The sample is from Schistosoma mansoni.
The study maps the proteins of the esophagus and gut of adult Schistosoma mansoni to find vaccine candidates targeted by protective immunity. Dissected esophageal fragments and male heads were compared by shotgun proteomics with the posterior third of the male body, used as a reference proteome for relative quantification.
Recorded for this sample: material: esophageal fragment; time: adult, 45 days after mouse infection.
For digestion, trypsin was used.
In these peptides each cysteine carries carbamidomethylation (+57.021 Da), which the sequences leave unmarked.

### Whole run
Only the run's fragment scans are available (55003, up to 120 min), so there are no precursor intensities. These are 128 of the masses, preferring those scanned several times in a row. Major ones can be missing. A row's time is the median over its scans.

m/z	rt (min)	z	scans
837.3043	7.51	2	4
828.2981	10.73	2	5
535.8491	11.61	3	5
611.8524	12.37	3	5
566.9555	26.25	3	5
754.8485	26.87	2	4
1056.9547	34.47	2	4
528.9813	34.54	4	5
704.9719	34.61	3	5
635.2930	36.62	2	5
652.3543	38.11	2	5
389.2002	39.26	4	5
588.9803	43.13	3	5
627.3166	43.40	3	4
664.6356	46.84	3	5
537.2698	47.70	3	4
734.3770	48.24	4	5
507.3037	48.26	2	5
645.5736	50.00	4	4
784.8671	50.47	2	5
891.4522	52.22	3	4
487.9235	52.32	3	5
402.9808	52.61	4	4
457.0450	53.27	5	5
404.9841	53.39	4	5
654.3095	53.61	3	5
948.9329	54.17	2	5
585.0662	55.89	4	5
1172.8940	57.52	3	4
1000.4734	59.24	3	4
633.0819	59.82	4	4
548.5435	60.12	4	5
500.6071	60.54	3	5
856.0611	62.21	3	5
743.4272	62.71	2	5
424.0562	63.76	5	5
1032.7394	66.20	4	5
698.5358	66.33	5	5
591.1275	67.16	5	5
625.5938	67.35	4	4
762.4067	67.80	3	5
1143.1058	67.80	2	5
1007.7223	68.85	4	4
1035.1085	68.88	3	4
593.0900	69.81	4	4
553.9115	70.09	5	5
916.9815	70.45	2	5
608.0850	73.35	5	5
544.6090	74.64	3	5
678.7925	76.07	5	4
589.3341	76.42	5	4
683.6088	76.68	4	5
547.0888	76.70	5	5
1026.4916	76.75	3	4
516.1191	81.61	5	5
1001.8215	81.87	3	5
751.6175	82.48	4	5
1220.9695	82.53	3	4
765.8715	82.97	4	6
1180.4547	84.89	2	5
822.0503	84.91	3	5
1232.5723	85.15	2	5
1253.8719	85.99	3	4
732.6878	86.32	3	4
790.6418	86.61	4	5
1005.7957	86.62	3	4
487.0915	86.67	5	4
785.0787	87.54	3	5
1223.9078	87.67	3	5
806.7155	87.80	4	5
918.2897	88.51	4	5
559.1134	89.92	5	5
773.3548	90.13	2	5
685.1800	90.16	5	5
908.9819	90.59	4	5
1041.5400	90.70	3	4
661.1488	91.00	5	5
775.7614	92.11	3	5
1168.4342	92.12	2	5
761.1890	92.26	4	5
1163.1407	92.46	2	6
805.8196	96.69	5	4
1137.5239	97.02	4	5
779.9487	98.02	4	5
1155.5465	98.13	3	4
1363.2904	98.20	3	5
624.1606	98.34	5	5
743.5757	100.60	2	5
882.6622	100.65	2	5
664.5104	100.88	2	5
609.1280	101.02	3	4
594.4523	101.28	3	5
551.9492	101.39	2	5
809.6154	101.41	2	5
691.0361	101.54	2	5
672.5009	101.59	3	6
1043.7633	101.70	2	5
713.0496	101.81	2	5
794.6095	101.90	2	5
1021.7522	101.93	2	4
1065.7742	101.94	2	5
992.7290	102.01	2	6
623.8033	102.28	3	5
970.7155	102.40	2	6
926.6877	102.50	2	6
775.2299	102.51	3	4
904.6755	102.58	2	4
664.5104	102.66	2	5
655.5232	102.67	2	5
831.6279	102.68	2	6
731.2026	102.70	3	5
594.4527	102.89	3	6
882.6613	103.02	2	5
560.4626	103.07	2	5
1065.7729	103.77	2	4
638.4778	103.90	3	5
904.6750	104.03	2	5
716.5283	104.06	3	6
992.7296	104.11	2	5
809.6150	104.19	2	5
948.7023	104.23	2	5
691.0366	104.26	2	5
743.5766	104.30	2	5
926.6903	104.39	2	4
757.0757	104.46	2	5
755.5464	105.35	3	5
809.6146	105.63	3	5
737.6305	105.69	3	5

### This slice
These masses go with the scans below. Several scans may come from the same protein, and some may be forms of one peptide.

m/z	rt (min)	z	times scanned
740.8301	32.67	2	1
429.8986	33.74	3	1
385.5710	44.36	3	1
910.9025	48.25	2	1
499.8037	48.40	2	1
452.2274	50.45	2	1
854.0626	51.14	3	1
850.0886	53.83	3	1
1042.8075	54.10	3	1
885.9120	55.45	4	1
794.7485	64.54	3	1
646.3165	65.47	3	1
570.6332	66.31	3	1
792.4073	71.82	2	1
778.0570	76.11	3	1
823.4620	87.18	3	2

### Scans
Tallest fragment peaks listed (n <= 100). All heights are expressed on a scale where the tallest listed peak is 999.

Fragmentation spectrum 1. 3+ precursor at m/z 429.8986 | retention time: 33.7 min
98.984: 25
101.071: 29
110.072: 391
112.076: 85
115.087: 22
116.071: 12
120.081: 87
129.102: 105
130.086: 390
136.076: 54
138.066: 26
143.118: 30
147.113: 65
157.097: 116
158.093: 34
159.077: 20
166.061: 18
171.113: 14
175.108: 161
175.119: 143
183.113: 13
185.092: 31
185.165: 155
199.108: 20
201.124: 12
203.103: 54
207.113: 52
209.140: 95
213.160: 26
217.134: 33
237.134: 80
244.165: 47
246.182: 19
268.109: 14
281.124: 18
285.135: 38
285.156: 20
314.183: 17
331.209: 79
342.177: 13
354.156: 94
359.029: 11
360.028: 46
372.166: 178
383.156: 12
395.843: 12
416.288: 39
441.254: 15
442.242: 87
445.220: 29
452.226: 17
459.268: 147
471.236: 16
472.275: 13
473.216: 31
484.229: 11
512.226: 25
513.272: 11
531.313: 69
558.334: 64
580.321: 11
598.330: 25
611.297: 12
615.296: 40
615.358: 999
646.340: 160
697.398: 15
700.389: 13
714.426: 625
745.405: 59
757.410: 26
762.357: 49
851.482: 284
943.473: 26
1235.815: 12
Fragment assignments: Q immonium at 101.071, H immonium at 110.072, F immonium at 120.081, internal VG-CO at 129.102, internal VG at 157.097, y1-NH3 at 158.093, a2 at 175.108, y1 at 175.119, b2-H2O at 185.092, b2 at 203.103, internal HV-CO at 209.140, internal HV at 237.134, internal FH at 285.135, internal GVQ at 285.156, y3-NH3 at 314.183, y3 at 331.209, internal GVQG at 342.177, internal SFH-H2O at 354.156, internal SFH at 372.166, y4-H2O at 441.254, y4-NH3 at 442.242, y4 at 459.268, internal SFHV at 471.236, internal TSFH at 473.216, y5 at 558.334, y6-NH3 at 598.330, y6 at 615.358, y7-NH3 at 697.398, y7 at 714.426, y8 at 851.482
Interpretation: TTSFHVGVQGVR (confidence 0.99)
Looks chimeric with: LVDDGLVK (2+), giving y1 at 147.113, b2 at 213.160, y2 at 246.182, y4 at 416.288, y5 at 531.313, y6 at 646.340, y7 at 745.405

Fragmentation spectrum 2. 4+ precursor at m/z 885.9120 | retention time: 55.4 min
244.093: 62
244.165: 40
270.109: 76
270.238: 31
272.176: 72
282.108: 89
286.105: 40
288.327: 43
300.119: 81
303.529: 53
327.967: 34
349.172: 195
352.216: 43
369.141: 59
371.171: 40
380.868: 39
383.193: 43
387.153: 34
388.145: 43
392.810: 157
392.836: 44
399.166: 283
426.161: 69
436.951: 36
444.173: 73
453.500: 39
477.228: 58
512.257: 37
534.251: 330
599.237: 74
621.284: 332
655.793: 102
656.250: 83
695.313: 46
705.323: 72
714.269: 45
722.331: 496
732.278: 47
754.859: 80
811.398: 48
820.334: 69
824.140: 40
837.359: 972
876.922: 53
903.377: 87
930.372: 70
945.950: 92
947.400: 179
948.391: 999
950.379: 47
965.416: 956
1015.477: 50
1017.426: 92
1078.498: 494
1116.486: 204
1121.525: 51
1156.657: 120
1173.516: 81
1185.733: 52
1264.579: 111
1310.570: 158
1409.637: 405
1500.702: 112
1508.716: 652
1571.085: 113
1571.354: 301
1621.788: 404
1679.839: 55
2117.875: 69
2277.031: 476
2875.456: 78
Fragment assignments: internal QD at 244.093, internal GPD at 270.109, internal PDS-H2O at 282.108, internal PDS at 300.119, y3 at 349.172, internal IGPD at 383.193, internal PDSS at 387.153, internal SGQD at 388.145, internal PDW at 399.166, y4 at 477.228, y5 at 534.251, y6 at 621.284, b12++ at 655.793, b13++ at 705.323, y7 at 722.331, b14++ at 754.859, b15++ at 811.398, y8-NH3 at 820.334, y8 at 837.359, b8 at 903.377, b18++ at 945.950, y9-H2O at 947.400, y9-NH3 at 948.391, y9 at 965.416, b9 at 1017.426, y10 at 1078.498, b10 at 1116.486, b11 at 1173.516, y11 at 1264.579, b12 at 1310.570, b13 at 1409.637, b14 at 1508.716, b15 at 1621.788, b22 at 2277.031
Interpretation: LSDTSDFHNVGHVVIGPDSSPDWIQDTSGQDSK (confidence 0.99)

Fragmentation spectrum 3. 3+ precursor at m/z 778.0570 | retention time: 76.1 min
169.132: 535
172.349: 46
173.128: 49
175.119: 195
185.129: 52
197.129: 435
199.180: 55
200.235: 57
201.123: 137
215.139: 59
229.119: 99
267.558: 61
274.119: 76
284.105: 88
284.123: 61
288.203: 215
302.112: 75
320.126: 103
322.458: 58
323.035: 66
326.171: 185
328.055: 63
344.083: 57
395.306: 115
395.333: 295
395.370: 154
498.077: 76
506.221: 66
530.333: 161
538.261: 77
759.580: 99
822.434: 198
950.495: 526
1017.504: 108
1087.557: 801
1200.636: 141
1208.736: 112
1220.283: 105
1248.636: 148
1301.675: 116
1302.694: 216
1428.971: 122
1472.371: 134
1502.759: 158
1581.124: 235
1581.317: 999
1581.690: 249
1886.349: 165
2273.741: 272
Fragment assignments: y1 at 175.119, y2 at 288.203, b3-H2O at 302.112, b3 at 320.126, internal PVE at 326.171, y4 at 530.333, y6 at 822.434, y7 at 950.495, y8 at 1087.557, y9 at 1200.636, y10 at 1301.675
Interpretation: DGFPVESVEATLHQYELEIR (confidence 0.90)

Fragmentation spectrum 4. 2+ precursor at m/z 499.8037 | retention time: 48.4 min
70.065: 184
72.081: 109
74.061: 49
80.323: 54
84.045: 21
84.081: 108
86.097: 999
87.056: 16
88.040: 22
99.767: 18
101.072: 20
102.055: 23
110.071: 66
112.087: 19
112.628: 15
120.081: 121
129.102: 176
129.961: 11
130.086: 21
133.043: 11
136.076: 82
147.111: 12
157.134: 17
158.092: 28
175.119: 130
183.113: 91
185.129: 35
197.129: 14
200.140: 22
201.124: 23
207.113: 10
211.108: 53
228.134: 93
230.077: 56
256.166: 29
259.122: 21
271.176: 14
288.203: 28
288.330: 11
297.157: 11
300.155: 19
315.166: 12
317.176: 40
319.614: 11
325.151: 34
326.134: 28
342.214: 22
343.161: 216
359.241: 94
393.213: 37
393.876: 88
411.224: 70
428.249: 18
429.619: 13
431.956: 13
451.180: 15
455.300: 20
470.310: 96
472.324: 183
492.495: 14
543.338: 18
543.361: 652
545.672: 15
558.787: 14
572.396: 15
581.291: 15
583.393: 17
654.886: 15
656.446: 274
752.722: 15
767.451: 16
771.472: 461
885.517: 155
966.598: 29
Fragment assignments: L/I immonium at 86.097, N immonium at 87.056, D immonium at 88.040, R-NH3 immonium at 112.087, internal IA-CO at 157.134, y1-NH3 at 158.092, y1 at 175.119, internal IA at 185.129, a2 at 200.140, b2-NH3 at 211.108, b2 at 228.134, internal ND at 230.077, internal ALA at 256.166, y2-NH3 at 271.176, y2 at 288.203, internal DIA at 300.155, a3 at 315.166, b3-H2O at 325.151, b3-NH3 at 326.134, y3-NH3 at 342.214, b3 at 343.161, y3 at 359.241, y4-NH3 at 455.300, y4 at 472.324, y5 at 543.361, y6 at 656.446, y7 at 771.472, y8 at 885.517
Interpretation: LNDIALAIR (confidence 0.99)

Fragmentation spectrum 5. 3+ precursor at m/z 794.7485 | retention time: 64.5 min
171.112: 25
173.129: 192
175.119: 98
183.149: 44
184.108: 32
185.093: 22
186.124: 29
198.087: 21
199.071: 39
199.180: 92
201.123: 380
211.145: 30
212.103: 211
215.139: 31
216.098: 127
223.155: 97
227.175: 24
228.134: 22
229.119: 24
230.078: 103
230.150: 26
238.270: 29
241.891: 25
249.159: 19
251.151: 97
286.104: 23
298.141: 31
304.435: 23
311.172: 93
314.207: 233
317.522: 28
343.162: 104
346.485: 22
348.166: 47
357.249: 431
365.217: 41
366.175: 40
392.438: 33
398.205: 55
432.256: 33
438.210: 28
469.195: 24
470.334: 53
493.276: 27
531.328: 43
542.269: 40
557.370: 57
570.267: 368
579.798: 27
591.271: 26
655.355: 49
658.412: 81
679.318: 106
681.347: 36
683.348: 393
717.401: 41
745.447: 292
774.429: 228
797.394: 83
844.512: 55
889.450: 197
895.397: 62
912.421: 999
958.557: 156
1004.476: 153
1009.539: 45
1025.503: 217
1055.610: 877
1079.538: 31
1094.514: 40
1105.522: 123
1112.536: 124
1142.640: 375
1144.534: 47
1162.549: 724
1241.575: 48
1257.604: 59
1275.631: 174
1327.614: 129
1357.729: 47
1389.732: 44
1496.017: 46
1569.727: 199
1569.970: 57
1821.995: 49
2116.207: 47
Fragment assignments: internal LS-CO at 173.129, internal LP-CO at 183.149, internal SP at 185.093, internal SQ-H2O at 198.087, internal LS at 201.123, internal LP at 211.145, b4++ at 212.103, internal SQ at 216.098, a2 at 223.155, internal LN at 228.134, internal LD at 229.119, internal ND at 230.078, b2 at 251.151, internal PNV at 311.172, internal LND at 343.162, b3-H2O at 348.166, y3 at 357.249, b3 at 366.175, internal SPNV at 398.205, y4 at 470.334, a5 at 542.269, y5 at 557.370, b5 at 570.267, a6 at 655.355, y6 at 658.412, b6 at 683.348, y7 at 745.447, b7 at 797.394, y8 at 844.512, b8-NH3 at 895.397, b8 at 912.421, y9 at 958.557, b9 at 1025.503, y10 at 1055.610, b10 at 1112.536, y11 at 1142.640, b12 at 1327.614, y13 at 1357.729
Interpretation: HLDGFLNDLSQSPNVSTSLPIK (confidence 0.99)

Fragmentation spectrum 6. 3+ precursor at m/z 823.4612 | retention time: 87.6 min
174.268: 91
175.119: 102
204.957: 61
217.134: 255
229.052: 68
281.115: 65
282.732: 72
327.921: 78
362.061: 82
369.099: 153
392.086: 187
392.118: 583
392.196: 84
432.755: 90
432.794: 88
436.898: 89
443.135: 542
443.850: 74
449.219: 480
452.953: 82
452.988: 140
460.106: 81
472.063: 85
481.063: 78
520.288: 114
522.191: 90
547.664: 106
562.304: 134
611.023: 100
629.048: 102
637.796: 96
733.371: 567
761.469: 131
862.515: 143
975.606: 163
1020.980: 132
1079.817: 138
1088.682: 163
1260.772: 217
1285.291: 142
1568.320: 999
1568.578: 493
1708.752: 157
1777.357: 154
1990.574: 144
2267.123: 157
Fragment assignments: no assignments
Interpretation: unidentified

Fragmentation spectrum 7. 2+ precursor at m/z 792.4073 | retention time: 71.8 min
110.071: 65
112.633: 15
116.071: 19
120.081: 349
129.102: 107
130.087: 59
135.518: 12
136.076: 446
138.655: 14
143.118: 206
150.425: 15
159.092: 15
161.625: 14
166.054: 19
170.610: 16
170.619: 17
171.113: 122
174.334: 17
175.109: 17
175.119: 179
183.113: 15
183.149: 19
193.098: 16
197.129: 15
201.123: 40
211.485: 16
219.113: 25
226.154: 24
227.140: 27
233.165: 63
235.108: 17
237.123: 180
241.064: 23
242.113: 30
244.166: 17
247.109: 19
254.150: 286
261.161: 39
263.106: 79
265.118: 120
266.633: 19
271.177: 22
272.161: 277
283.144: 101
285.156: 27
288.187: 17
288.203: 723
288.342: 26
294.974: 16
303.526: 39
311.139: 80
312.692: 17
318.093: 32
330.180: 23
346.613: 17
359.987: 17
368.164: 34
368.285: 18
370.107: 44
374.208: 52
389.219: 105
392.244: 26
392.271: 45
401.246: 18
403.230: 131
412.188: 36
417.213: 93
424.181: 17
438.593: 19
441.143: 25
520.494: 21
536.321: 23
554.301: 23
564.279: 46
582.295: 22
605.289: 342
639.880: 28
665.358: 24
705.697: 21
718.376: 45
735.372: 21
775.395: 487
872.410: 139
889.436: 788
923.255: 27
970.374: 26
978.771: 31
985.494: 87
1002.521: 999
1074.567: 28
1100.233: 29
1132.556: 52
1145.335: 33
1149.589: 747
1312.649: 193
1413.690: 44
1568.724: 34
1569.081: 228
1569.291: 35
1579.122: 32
Fragment assignments: F immonium at 120.081, Y immonium at 136.076, a2 at 143.118, b2 at 171.113, y1 at 175.119, internal IS-H2O at 183.113, internal IS at 201.123, internal FL-CO at 233.165, internal TY-CO at 237.123, a3 at 244.166, internal TY-H2O at 247.109, b3-H2O at 254.150, internal FL at 261.161, internal TY at 265.118, y2-NH3 at 271.177, b3 at 272.161, internal YF-CO at 283.144, internal LNG at 285.156, y2 at 288.203, internal YF at 311.139, internal SDD at 318.093, y3 at 403.230, internal TYF at 412.188, b4-H2O at 417.213, a5 at 554.301, b5-H2O at 564.279, b5 at 582.295, y5 at 605.289, y6 at 718.376, y7 at 775.395, y8-NH3 at 872.410, y8 at 889.436, y9-NH3 at 985.494, y9 at 1002.521, y10-NH3 at 1132.556, y10 at 1149.589, y11 at 1312.649, y12 at 1413.690
Interpretation: GLTYFLNGISDDLR (confidence 0.99)

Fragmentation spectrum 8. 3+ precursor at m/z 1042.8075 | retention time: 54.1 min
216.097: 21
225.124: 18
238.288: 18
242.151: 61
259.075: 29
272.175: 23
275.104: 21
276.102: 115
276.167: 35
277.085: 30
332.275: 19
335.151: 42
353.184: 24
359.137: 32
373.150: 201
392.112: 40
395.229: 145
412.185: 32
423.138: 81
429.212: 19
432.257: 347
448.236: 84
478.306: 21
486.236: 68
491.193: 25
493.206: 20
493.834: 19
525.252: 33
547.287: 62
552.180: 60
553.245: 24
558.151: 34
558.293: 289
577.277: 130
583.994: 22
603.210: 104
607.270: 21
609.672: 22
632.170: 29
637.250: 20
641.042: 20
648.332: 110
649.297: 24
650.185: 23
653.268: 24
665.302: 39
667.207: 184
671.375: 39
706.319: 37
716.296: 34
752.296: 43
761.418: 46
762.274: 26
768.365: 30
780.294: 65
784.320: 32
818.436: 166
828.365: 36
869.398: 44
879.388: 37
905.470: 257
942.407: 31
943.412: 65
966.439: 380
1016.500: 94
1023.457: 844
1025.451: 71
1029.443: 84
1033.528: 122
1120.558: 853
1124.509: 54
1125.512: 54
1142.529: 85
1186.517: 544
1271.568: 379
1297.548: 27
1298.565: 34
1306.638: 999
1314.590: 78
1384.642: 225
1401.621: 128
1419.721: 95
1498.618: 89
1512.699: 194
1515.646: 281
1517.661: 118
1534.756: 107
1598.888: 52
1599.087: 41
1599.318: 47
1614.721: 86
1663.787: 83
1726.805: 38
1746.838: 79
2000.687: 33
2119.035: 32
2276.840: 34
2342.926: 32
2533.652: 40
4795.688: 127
Fragment assignments: y2 at 335.151, internal QVNS at 429.212, y3 at 448.236, internal NSQY at 493.206, y4 at 577.277, b6 at 665.302, y5 at 706.319, b7 at 828.365, y6 at 869.398, b8 at 942.407, y7 at 966.439, y8 at 1023.457, b9 at 1029.443, b10-H2O at 1124.509, b10-NH3 at 1125.512, b10 at 1142.529, y9 at 1186.517, b11 at 1271.568, y10-NH3 at 1297.548, y10 at 1314.590, b12 at 1384.642, y11 at 1401.621, y12-NH3 at 1498.618, b13 at 1512.699, y12 at 1515.646, y13 at 1614.721
Interpretation: AQQEAHYNSLELQVNSQYGPYEELCR (confidence 0.90)

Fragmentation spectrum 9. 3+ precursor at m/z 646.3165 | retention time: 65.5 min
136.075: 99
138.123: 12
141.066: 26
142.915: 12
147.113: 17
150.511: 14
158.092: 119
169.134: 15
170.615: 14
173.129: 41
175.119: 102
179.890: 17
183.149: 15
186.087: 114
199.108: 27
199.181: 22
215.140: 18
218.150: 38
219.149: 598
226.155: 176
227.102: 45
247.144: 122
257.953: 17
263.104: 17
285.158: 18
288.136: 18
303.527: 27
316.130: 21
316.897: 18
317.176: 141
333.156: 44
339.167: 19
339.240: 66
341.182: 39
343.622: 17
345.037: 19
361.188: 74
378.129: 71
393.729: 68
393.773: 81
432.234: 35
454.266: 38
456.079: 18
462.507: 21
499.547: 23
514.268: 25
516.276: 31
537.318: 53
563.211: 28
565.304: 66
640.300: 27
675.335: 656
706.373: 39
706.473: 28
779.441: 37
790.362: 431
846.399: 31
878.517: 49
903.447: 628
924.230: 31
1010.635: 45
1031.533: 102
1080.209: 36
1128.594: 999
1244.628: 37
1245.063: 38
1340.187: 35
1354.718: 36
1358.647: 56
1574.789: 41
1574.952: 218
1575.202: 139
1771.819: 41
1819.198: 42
Fragment assignments: y1-NH3 at 158.092, y1 at 175.119, internal NA at 186.087, a2 at 219.149, internal PK at 226.155, b2 at 247.144, internal FD at 263.104, internal VNA at 285.158, internal NAF at 333.156, internal PKI at 339.240, internal DPK at 341.182, b3 at 361.188, internal FDD at 378.129, y3 at 432.234, internal DPKI at 454.266, y8++ at 516.276, y5 at 675.335, y6 at 790.362, b14++ at 846.399, y7 at 903.447, y8 at 1031.533, y9 at 1128.594, y11 at 1358.647
Interpretation: FVNAFDDPKIDGWWAR (confidence 0.99)

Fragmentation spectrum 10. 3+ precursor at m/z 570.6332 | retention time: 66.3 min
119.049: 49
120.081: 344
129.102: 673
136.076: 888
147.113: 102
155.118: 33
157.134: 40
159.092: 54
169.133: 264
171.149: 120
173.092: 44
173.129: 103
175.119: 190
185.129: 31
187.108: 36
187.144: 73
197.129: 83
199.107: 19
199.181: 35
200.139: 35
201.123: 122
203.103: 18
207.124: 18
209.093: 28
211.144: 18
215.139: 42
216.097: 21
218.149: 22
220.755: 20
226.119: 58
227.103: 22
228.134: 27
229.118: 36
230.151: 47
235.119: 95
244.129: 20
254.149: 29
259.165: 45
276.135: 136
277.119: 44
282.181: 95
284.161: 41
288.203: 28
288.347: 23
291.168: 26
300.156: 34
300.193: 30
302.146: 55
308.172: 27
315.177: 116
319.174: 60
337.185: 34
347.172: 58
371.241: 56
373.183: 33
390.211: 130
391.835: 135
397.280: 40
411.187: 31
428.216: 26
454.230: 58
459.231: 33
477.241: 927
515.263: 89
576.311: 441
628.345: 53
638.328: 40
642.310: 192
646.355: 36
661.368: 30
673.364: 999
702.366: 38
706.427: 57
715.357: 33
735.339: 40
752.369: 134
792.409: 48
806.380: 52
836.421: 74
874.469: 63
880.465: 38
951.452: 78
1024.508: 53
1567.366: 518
Fragment assignments: F immonium at 120.081, Y immonium at 136.076, internal AL-CO at 157.134, internal PV-CO at 169.133, a2 at 173.129, y1 at 175.119, internal AL at 185.129, internal SV at 187.108, internal PV at 197.129, b2 at 201.123, internal SAG at 216.097, internal LD at 229.118, internal FQ at 276.135, b3-H2O at 282.181, internal PVS at 284.161, internal ALD at 300.156, b3 at 300.193, y3-NH3 at 302.146, y3 at 319.174, y7++ at 337.185, internal FQA at 347.172, y4-NH3 at 373.183, y4 at 390.211, internal QALD at 428.216, y5-H2O at 459.231, y5 at 477.241, y6 at 576.311, b6-H2O at 628.345, b6 at 646.355, y7 at 673.364, y8 at 836.421, b8 at 874.469, y9 at 951.452
Interpretation: LSVFQALDYPVSAGSR (confidence 0.99)

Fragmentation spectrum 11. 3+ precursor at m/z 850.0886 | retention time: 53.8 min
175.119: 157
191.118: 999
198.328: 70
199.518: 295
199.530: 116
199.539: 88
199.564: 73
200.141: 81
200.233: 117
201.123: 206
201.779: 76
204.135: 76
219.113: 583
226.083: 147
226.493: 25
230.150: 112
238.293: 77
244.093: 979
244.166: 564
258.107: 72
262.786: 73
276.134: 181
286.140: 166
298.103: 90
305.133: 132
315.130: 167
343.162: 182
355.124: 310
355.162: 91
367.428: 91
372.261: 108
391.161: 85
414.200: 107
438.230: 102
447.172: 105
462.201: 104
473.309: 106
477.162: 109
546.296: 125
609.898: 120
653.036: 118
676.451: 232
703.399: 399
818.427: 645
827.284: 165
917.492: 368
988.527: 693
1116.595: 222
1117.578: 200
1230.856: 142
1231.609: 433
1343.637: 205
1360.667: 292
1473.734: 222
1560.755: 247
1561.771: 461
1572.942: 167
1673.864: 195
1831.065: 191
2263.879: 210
Fragment assignments: a2 at 191.118, internal IS at 201.123, b2 at 219.113, internal TK at 230.150, internal QD at 244.093, y2 at 244.166, internal FQ at 276.134, internal LGD at 286.140, internal QDA at 315.130, internal GLGD at 343.162, y3 at 372.261, internal FQD at 391.161, internal NEAV at 414.200, internal DTET at 447.172, b4 at 462.201, y4 at 473.309, y6 at 703.399, y7 at 818.427, y8 at 917.492, y9 at 988.527, y10 at 1117.578, y11 at 1231.609, y12-NH3 at 1343.637, y12 at 1360.667, y13 at 1473.734, y14 at 1560.755, y14 iso1 at 1561.771, y15 at 1673.864
Interpretation: AFQDAGLGDISLENEAVDTETKPK (confidence 0.99)

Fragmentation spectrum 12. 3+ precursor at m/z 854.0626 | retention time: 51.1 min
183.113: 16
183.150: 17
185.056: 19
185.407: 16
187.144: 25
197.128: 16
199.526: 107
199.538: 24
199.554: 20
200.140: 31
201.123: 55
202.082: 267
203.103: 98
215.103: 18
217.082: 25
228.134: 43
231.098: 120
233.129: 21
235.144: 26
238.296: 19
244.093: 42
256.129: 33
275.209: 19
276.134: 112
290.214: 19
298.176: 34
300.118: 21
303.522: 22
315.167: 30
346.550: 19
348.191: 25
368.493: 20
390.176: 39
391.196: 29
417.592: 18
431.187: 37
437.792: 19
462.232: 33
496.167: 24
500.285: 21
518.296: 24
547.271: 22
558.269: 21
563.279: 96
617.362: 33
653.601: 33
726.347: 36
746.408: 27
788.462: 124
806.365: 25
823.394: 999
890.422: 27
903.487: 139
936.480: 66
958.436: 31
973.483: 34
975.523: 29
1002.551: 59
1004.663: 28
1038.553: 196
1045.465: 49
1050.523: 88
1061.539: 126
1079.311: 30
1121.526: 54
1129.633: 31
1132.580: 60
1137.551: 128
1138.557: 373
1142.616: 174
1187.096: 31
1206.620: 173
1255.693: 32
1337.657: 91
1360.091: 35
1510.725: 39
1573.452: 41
Fragment assignments: b2-NH3 at 185.056, b2 at 202.082, y2 at 275.209, y4-H2O at 500.285, y4 at 518.296, y5 at 617.362, y6 at 746.408, y9 at 1061.539, y19-H2O++ at 1121.526, y10 at 1132.580, y13 at 1510.725
Interpretation: SNVDDLNEYTNYASEVEVQDKK (confidence 0.90)

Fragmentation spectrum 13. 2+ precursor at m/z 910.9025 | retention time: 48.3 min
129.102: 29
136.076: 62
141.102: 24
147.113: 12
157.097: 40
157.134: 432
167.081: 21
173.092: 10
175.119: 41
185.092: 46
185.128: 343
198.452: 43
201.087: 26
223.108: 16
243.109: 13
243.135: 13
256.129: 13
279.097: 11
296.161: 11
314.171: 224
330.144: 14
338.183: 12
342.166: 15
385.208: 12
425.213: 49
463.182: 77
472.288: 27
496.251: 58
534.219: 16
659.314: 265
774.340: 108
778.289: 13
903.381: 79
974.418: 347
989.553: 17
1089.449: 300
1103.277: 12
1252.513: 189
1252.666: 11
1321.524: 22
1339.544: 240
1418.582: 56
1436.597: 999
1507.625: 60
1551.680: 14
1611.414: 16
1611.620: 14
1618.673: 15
Fragment assignments: Y immonium at 136.076, internal PS-CO at 157.097, a2 at 157.134, internal PS-H2O at 167.081, internal EA-CO at 173.092, y1 at 175.119, internal PS at 185.092, b2 at 185.128, internal EA at 201.087, internal IE at 243.135, internal APS at 256.129, internal YD at 279.097, b3-H2O at 296.161, b3 at 314.171, y2 at 338.183, b4 at 385.208, y3 at 425.213, internal PSYD at 463.182, y4 at 496.251, internal PSYDA at 534.219, y5 at 659.314, y6 at 774.340, y7 at 903.381, y8 at 974.418, y9 at 1089.449, y10 at 1252.513, y11-H2O at 1321.524, y11 at 1339.544, y12-H2O at 1418.582, y12 at 1436.597, y13 at 1507.625, y14-H2O at 1618.673
Interpretation: AIEAPSYDAEDYASYR (confidence 0.99)

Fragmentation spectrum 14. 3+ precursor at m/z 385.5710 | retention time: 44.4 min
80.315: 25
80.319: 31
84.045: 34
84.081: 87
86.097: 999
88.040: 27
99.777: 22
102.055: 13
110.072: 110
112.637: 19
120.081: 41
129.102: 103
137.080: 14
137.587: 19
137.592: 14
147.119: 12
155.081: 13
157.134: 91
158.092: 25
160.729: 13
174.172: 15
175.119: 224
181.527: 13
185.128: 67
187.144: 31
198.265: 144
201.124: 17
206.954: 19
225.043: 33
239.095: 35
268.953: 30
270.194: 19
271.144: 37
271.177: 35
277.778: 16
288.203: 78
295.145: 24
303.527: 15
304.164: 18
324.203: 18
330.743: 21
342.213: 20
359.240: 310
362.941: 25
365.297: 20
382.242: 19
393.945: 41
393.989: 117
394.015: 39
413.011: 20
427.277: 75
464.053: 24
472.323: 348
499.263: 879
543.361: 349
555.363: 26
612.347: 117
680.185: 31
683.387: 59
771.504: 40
Relative to scan 4, this peptide measures about 156.10 Da heavier. Shared peaks include scan 4's y1, y2, y3, y4 and y5. Shifted by that mass: that scan's b3 to 499.263 (b4 here).
Fragment assignments: L/I immonium at 86.097, D immonium at 88.040, internal IA-CO at 157.134, y1-NH3 at 158.092, y1 at 175.119, internal IA at 185.128, b2 at 270.194, y2-NH3 at 271.177, y2 at 288.203, y3-NH3 at 342.213, y3 at 359.240, y4 at 472.323, b4 at 499.263, y5 at 543.361, b5 at 612.347, b6 at 683.387
Interpretation: RLNDIALAIR (confidence 0.99)

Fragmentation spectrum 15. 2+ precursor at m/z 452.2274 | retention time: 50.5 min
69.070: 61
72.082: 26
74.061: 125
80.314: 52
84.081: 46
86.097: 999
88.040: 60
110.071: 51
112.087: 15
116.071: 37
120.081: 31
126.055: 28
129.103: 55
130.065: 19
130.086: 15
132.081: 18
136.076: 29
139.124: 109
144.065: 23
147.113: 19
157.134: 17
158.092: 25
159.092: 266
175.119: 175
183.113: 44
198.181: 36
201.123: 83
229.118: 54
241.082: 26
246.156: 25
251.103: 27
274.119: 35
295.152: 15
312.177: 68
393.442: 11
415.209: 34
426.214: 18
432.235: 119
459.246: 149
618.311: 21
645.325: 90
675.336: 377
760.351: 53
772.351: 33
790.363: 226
Relative to scan 9, the neutral mass is about 1033.49 Da lighter. Recurring here: scan 9's y1, y3, y5 and y6.
Fragment assignments: L/I immonium at 86.097, D immonium at 88.040, R-NH3 immonium at 112.087, y1-NH3 at 158.092, W immonium at 159.092, y1 at 175.119, a2 at 201.123, b2 at 229.118, y2 at 246.156, y3-NH3 at 415.209, y3 at 432.235, y4 at 618.311, y5 at 675.336, y6-H2O at 772.351, y6 at 790.363
Interpretation: IDGWWAR (confidence 0.99)

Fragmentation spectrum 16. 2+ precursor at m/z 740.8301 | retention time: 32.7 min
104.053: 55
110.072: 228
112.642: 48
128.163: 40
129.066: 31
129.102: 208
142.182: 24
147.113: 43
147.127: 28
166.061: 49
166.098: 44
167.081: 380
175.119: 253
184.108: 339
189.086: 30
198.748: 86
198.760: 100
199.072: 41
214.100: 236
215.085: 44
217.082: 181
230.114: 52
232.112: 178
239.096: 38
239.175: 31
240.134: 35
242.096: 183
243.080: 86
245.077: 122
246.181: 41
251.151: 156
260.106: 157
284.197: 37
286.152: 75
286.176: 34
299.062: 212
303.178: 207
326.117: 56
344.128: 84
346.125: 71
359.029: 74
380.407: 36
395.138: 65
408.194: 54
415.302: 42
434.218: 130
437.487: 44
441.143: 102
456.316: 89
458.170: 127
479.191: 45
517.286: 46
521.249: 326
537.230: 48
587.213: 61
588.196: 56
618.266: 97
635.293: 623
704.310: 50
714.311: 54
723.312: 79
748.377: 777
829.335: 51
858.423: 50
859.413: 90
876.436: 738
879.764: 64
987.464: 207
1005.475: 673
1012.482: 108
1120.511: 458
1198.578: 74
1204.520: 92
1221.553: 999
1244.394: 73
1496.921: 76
Fragment assignments: M immonium at 104.053, y1 at 175.119, internal TD-CO at 189.086, internal TD-H2O at 199.072, internal TD at 217.082, a2 at 232.112, b2-H2O at 242.096, b2-NH3 at 243.080, internal DE at 245.077, b2 at 260.106, y2-NH3 at 286.152, y2 at 303.178, b3-NH3 at 344.128, internal TDE at 346.125, y3 at 434.218, b4-H2O at 458.170, y4 at 521.249, b5-H2O at 587.213, b5-NH3 at 588.196, y5-NH3 at 618.266, y5 at 635.293, y6 at 748.377, b7-NH3 at 829.335, y7-H2O at 858.423, y7-NH3 at 859.413, y7 at 876.436, y8-H2O at 987.464, y8 at 1005.475, y9 at 1120.511, y10-NH3 at 1204.520, y10 at 1221.553
Interpretation: QMTDEQLNSMQR (confidence 0.99)

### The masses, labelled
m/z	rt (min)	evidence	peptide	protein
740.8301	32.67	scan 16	QMTDEQLNSMQR	V-type proton ATPase subunit G (G4VCG8)
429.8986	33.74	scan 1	TTSFHVGVQGVR	Presequence protease, mitochondrial (A0A3Q0KP01)
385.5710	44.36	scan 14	RLNDIALAIR	Cytochrome c oxidase subunit 5A, mitochondrial (A0A3Q0KPQ7)
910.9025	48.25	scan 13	AIEAPSYDAEDYASYR	Presequence protease, mitochondrial (A0A3Q0KP01)
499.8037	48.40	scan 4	LNDIALAIR	Cytochrome c oxidase subunit 5A, mitochondrial (A0A3Q0KPQ7)
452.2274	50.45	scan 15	IDGWWAR	Cytochrome c oxidase subunit 5A, mitochondrial (A0A3Q0KPQ7)
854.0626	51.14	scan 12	SNVDDLNEYTNYASEVEVQDKK	SANT domain-containing protein (G4VDP8)
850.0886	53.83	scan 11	AFQDAGLGDISLENEAVDTETKPK	SANT domain-containing protein (G4VDP8)
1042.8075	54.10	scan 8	AQQEAHYNSLELQVNSQYGPYEELCR	V-type proton ATPase subunit G (G4VCG8)
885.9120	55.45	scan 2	LSDTSDFHNVGHVVIGPDSSPDWIQDTSGQDSK	Presequence protease, mitochondrial (A0A3Q0KP01)
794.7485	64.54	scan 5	HLDGFLNDLSQSPNVSTSLPIK	Presequence protease, mitochondrial (A0A3Q0KP01)
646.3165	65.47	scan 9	FVNAFDDPKIDGWWAR	Cytochrome c oxidase subunit 5A, mitochondrial (A0A3Q0KPQ7)
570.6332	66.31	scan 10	LSVFQALDYPVSAGSR	Presequence protease, mitochondrial (A0A3Q0KP01)
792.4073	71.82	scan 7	GLTYFLNGISDDLR	Presequence protease, mitochondrial (A0A3Q0KP01)
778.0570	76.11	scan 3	DGFPVESVEATLHQYELEIR	Presequence protease, mitochondrial (A0A3Q0KP01)
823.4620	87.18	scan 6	unlabelled	-

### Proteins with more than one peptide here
- Scans 1, 2, 3, 5, 7, 10 and 13: 7 peptides of Presequence protease, mitochondrial (A0A3Q0KP01). These scans cover residues 354-365, 386-405, 778-799, 828-843, 915-944 and 970-1002 of its 1012 residues.
- Scans 4, 9, 14 and 15: 4 peptides of Cytochrome c oxidase subunit 5A, mitochondrial (A0A3Q0KPQ7). These scans cover residues 48-63 and 90-99 of its 151 residues.
- Scans 8 and 16: 2 peptides of V-type proton ATPase subunit G (G4VCG8). These scans cover residues 52-89 of its 124 residues.
- Scans 11 and 12: 2 peptides of SANT domain-containing protein (G4VDP8). These scans cover residues 88-111 and 146-167 of its 296 residues.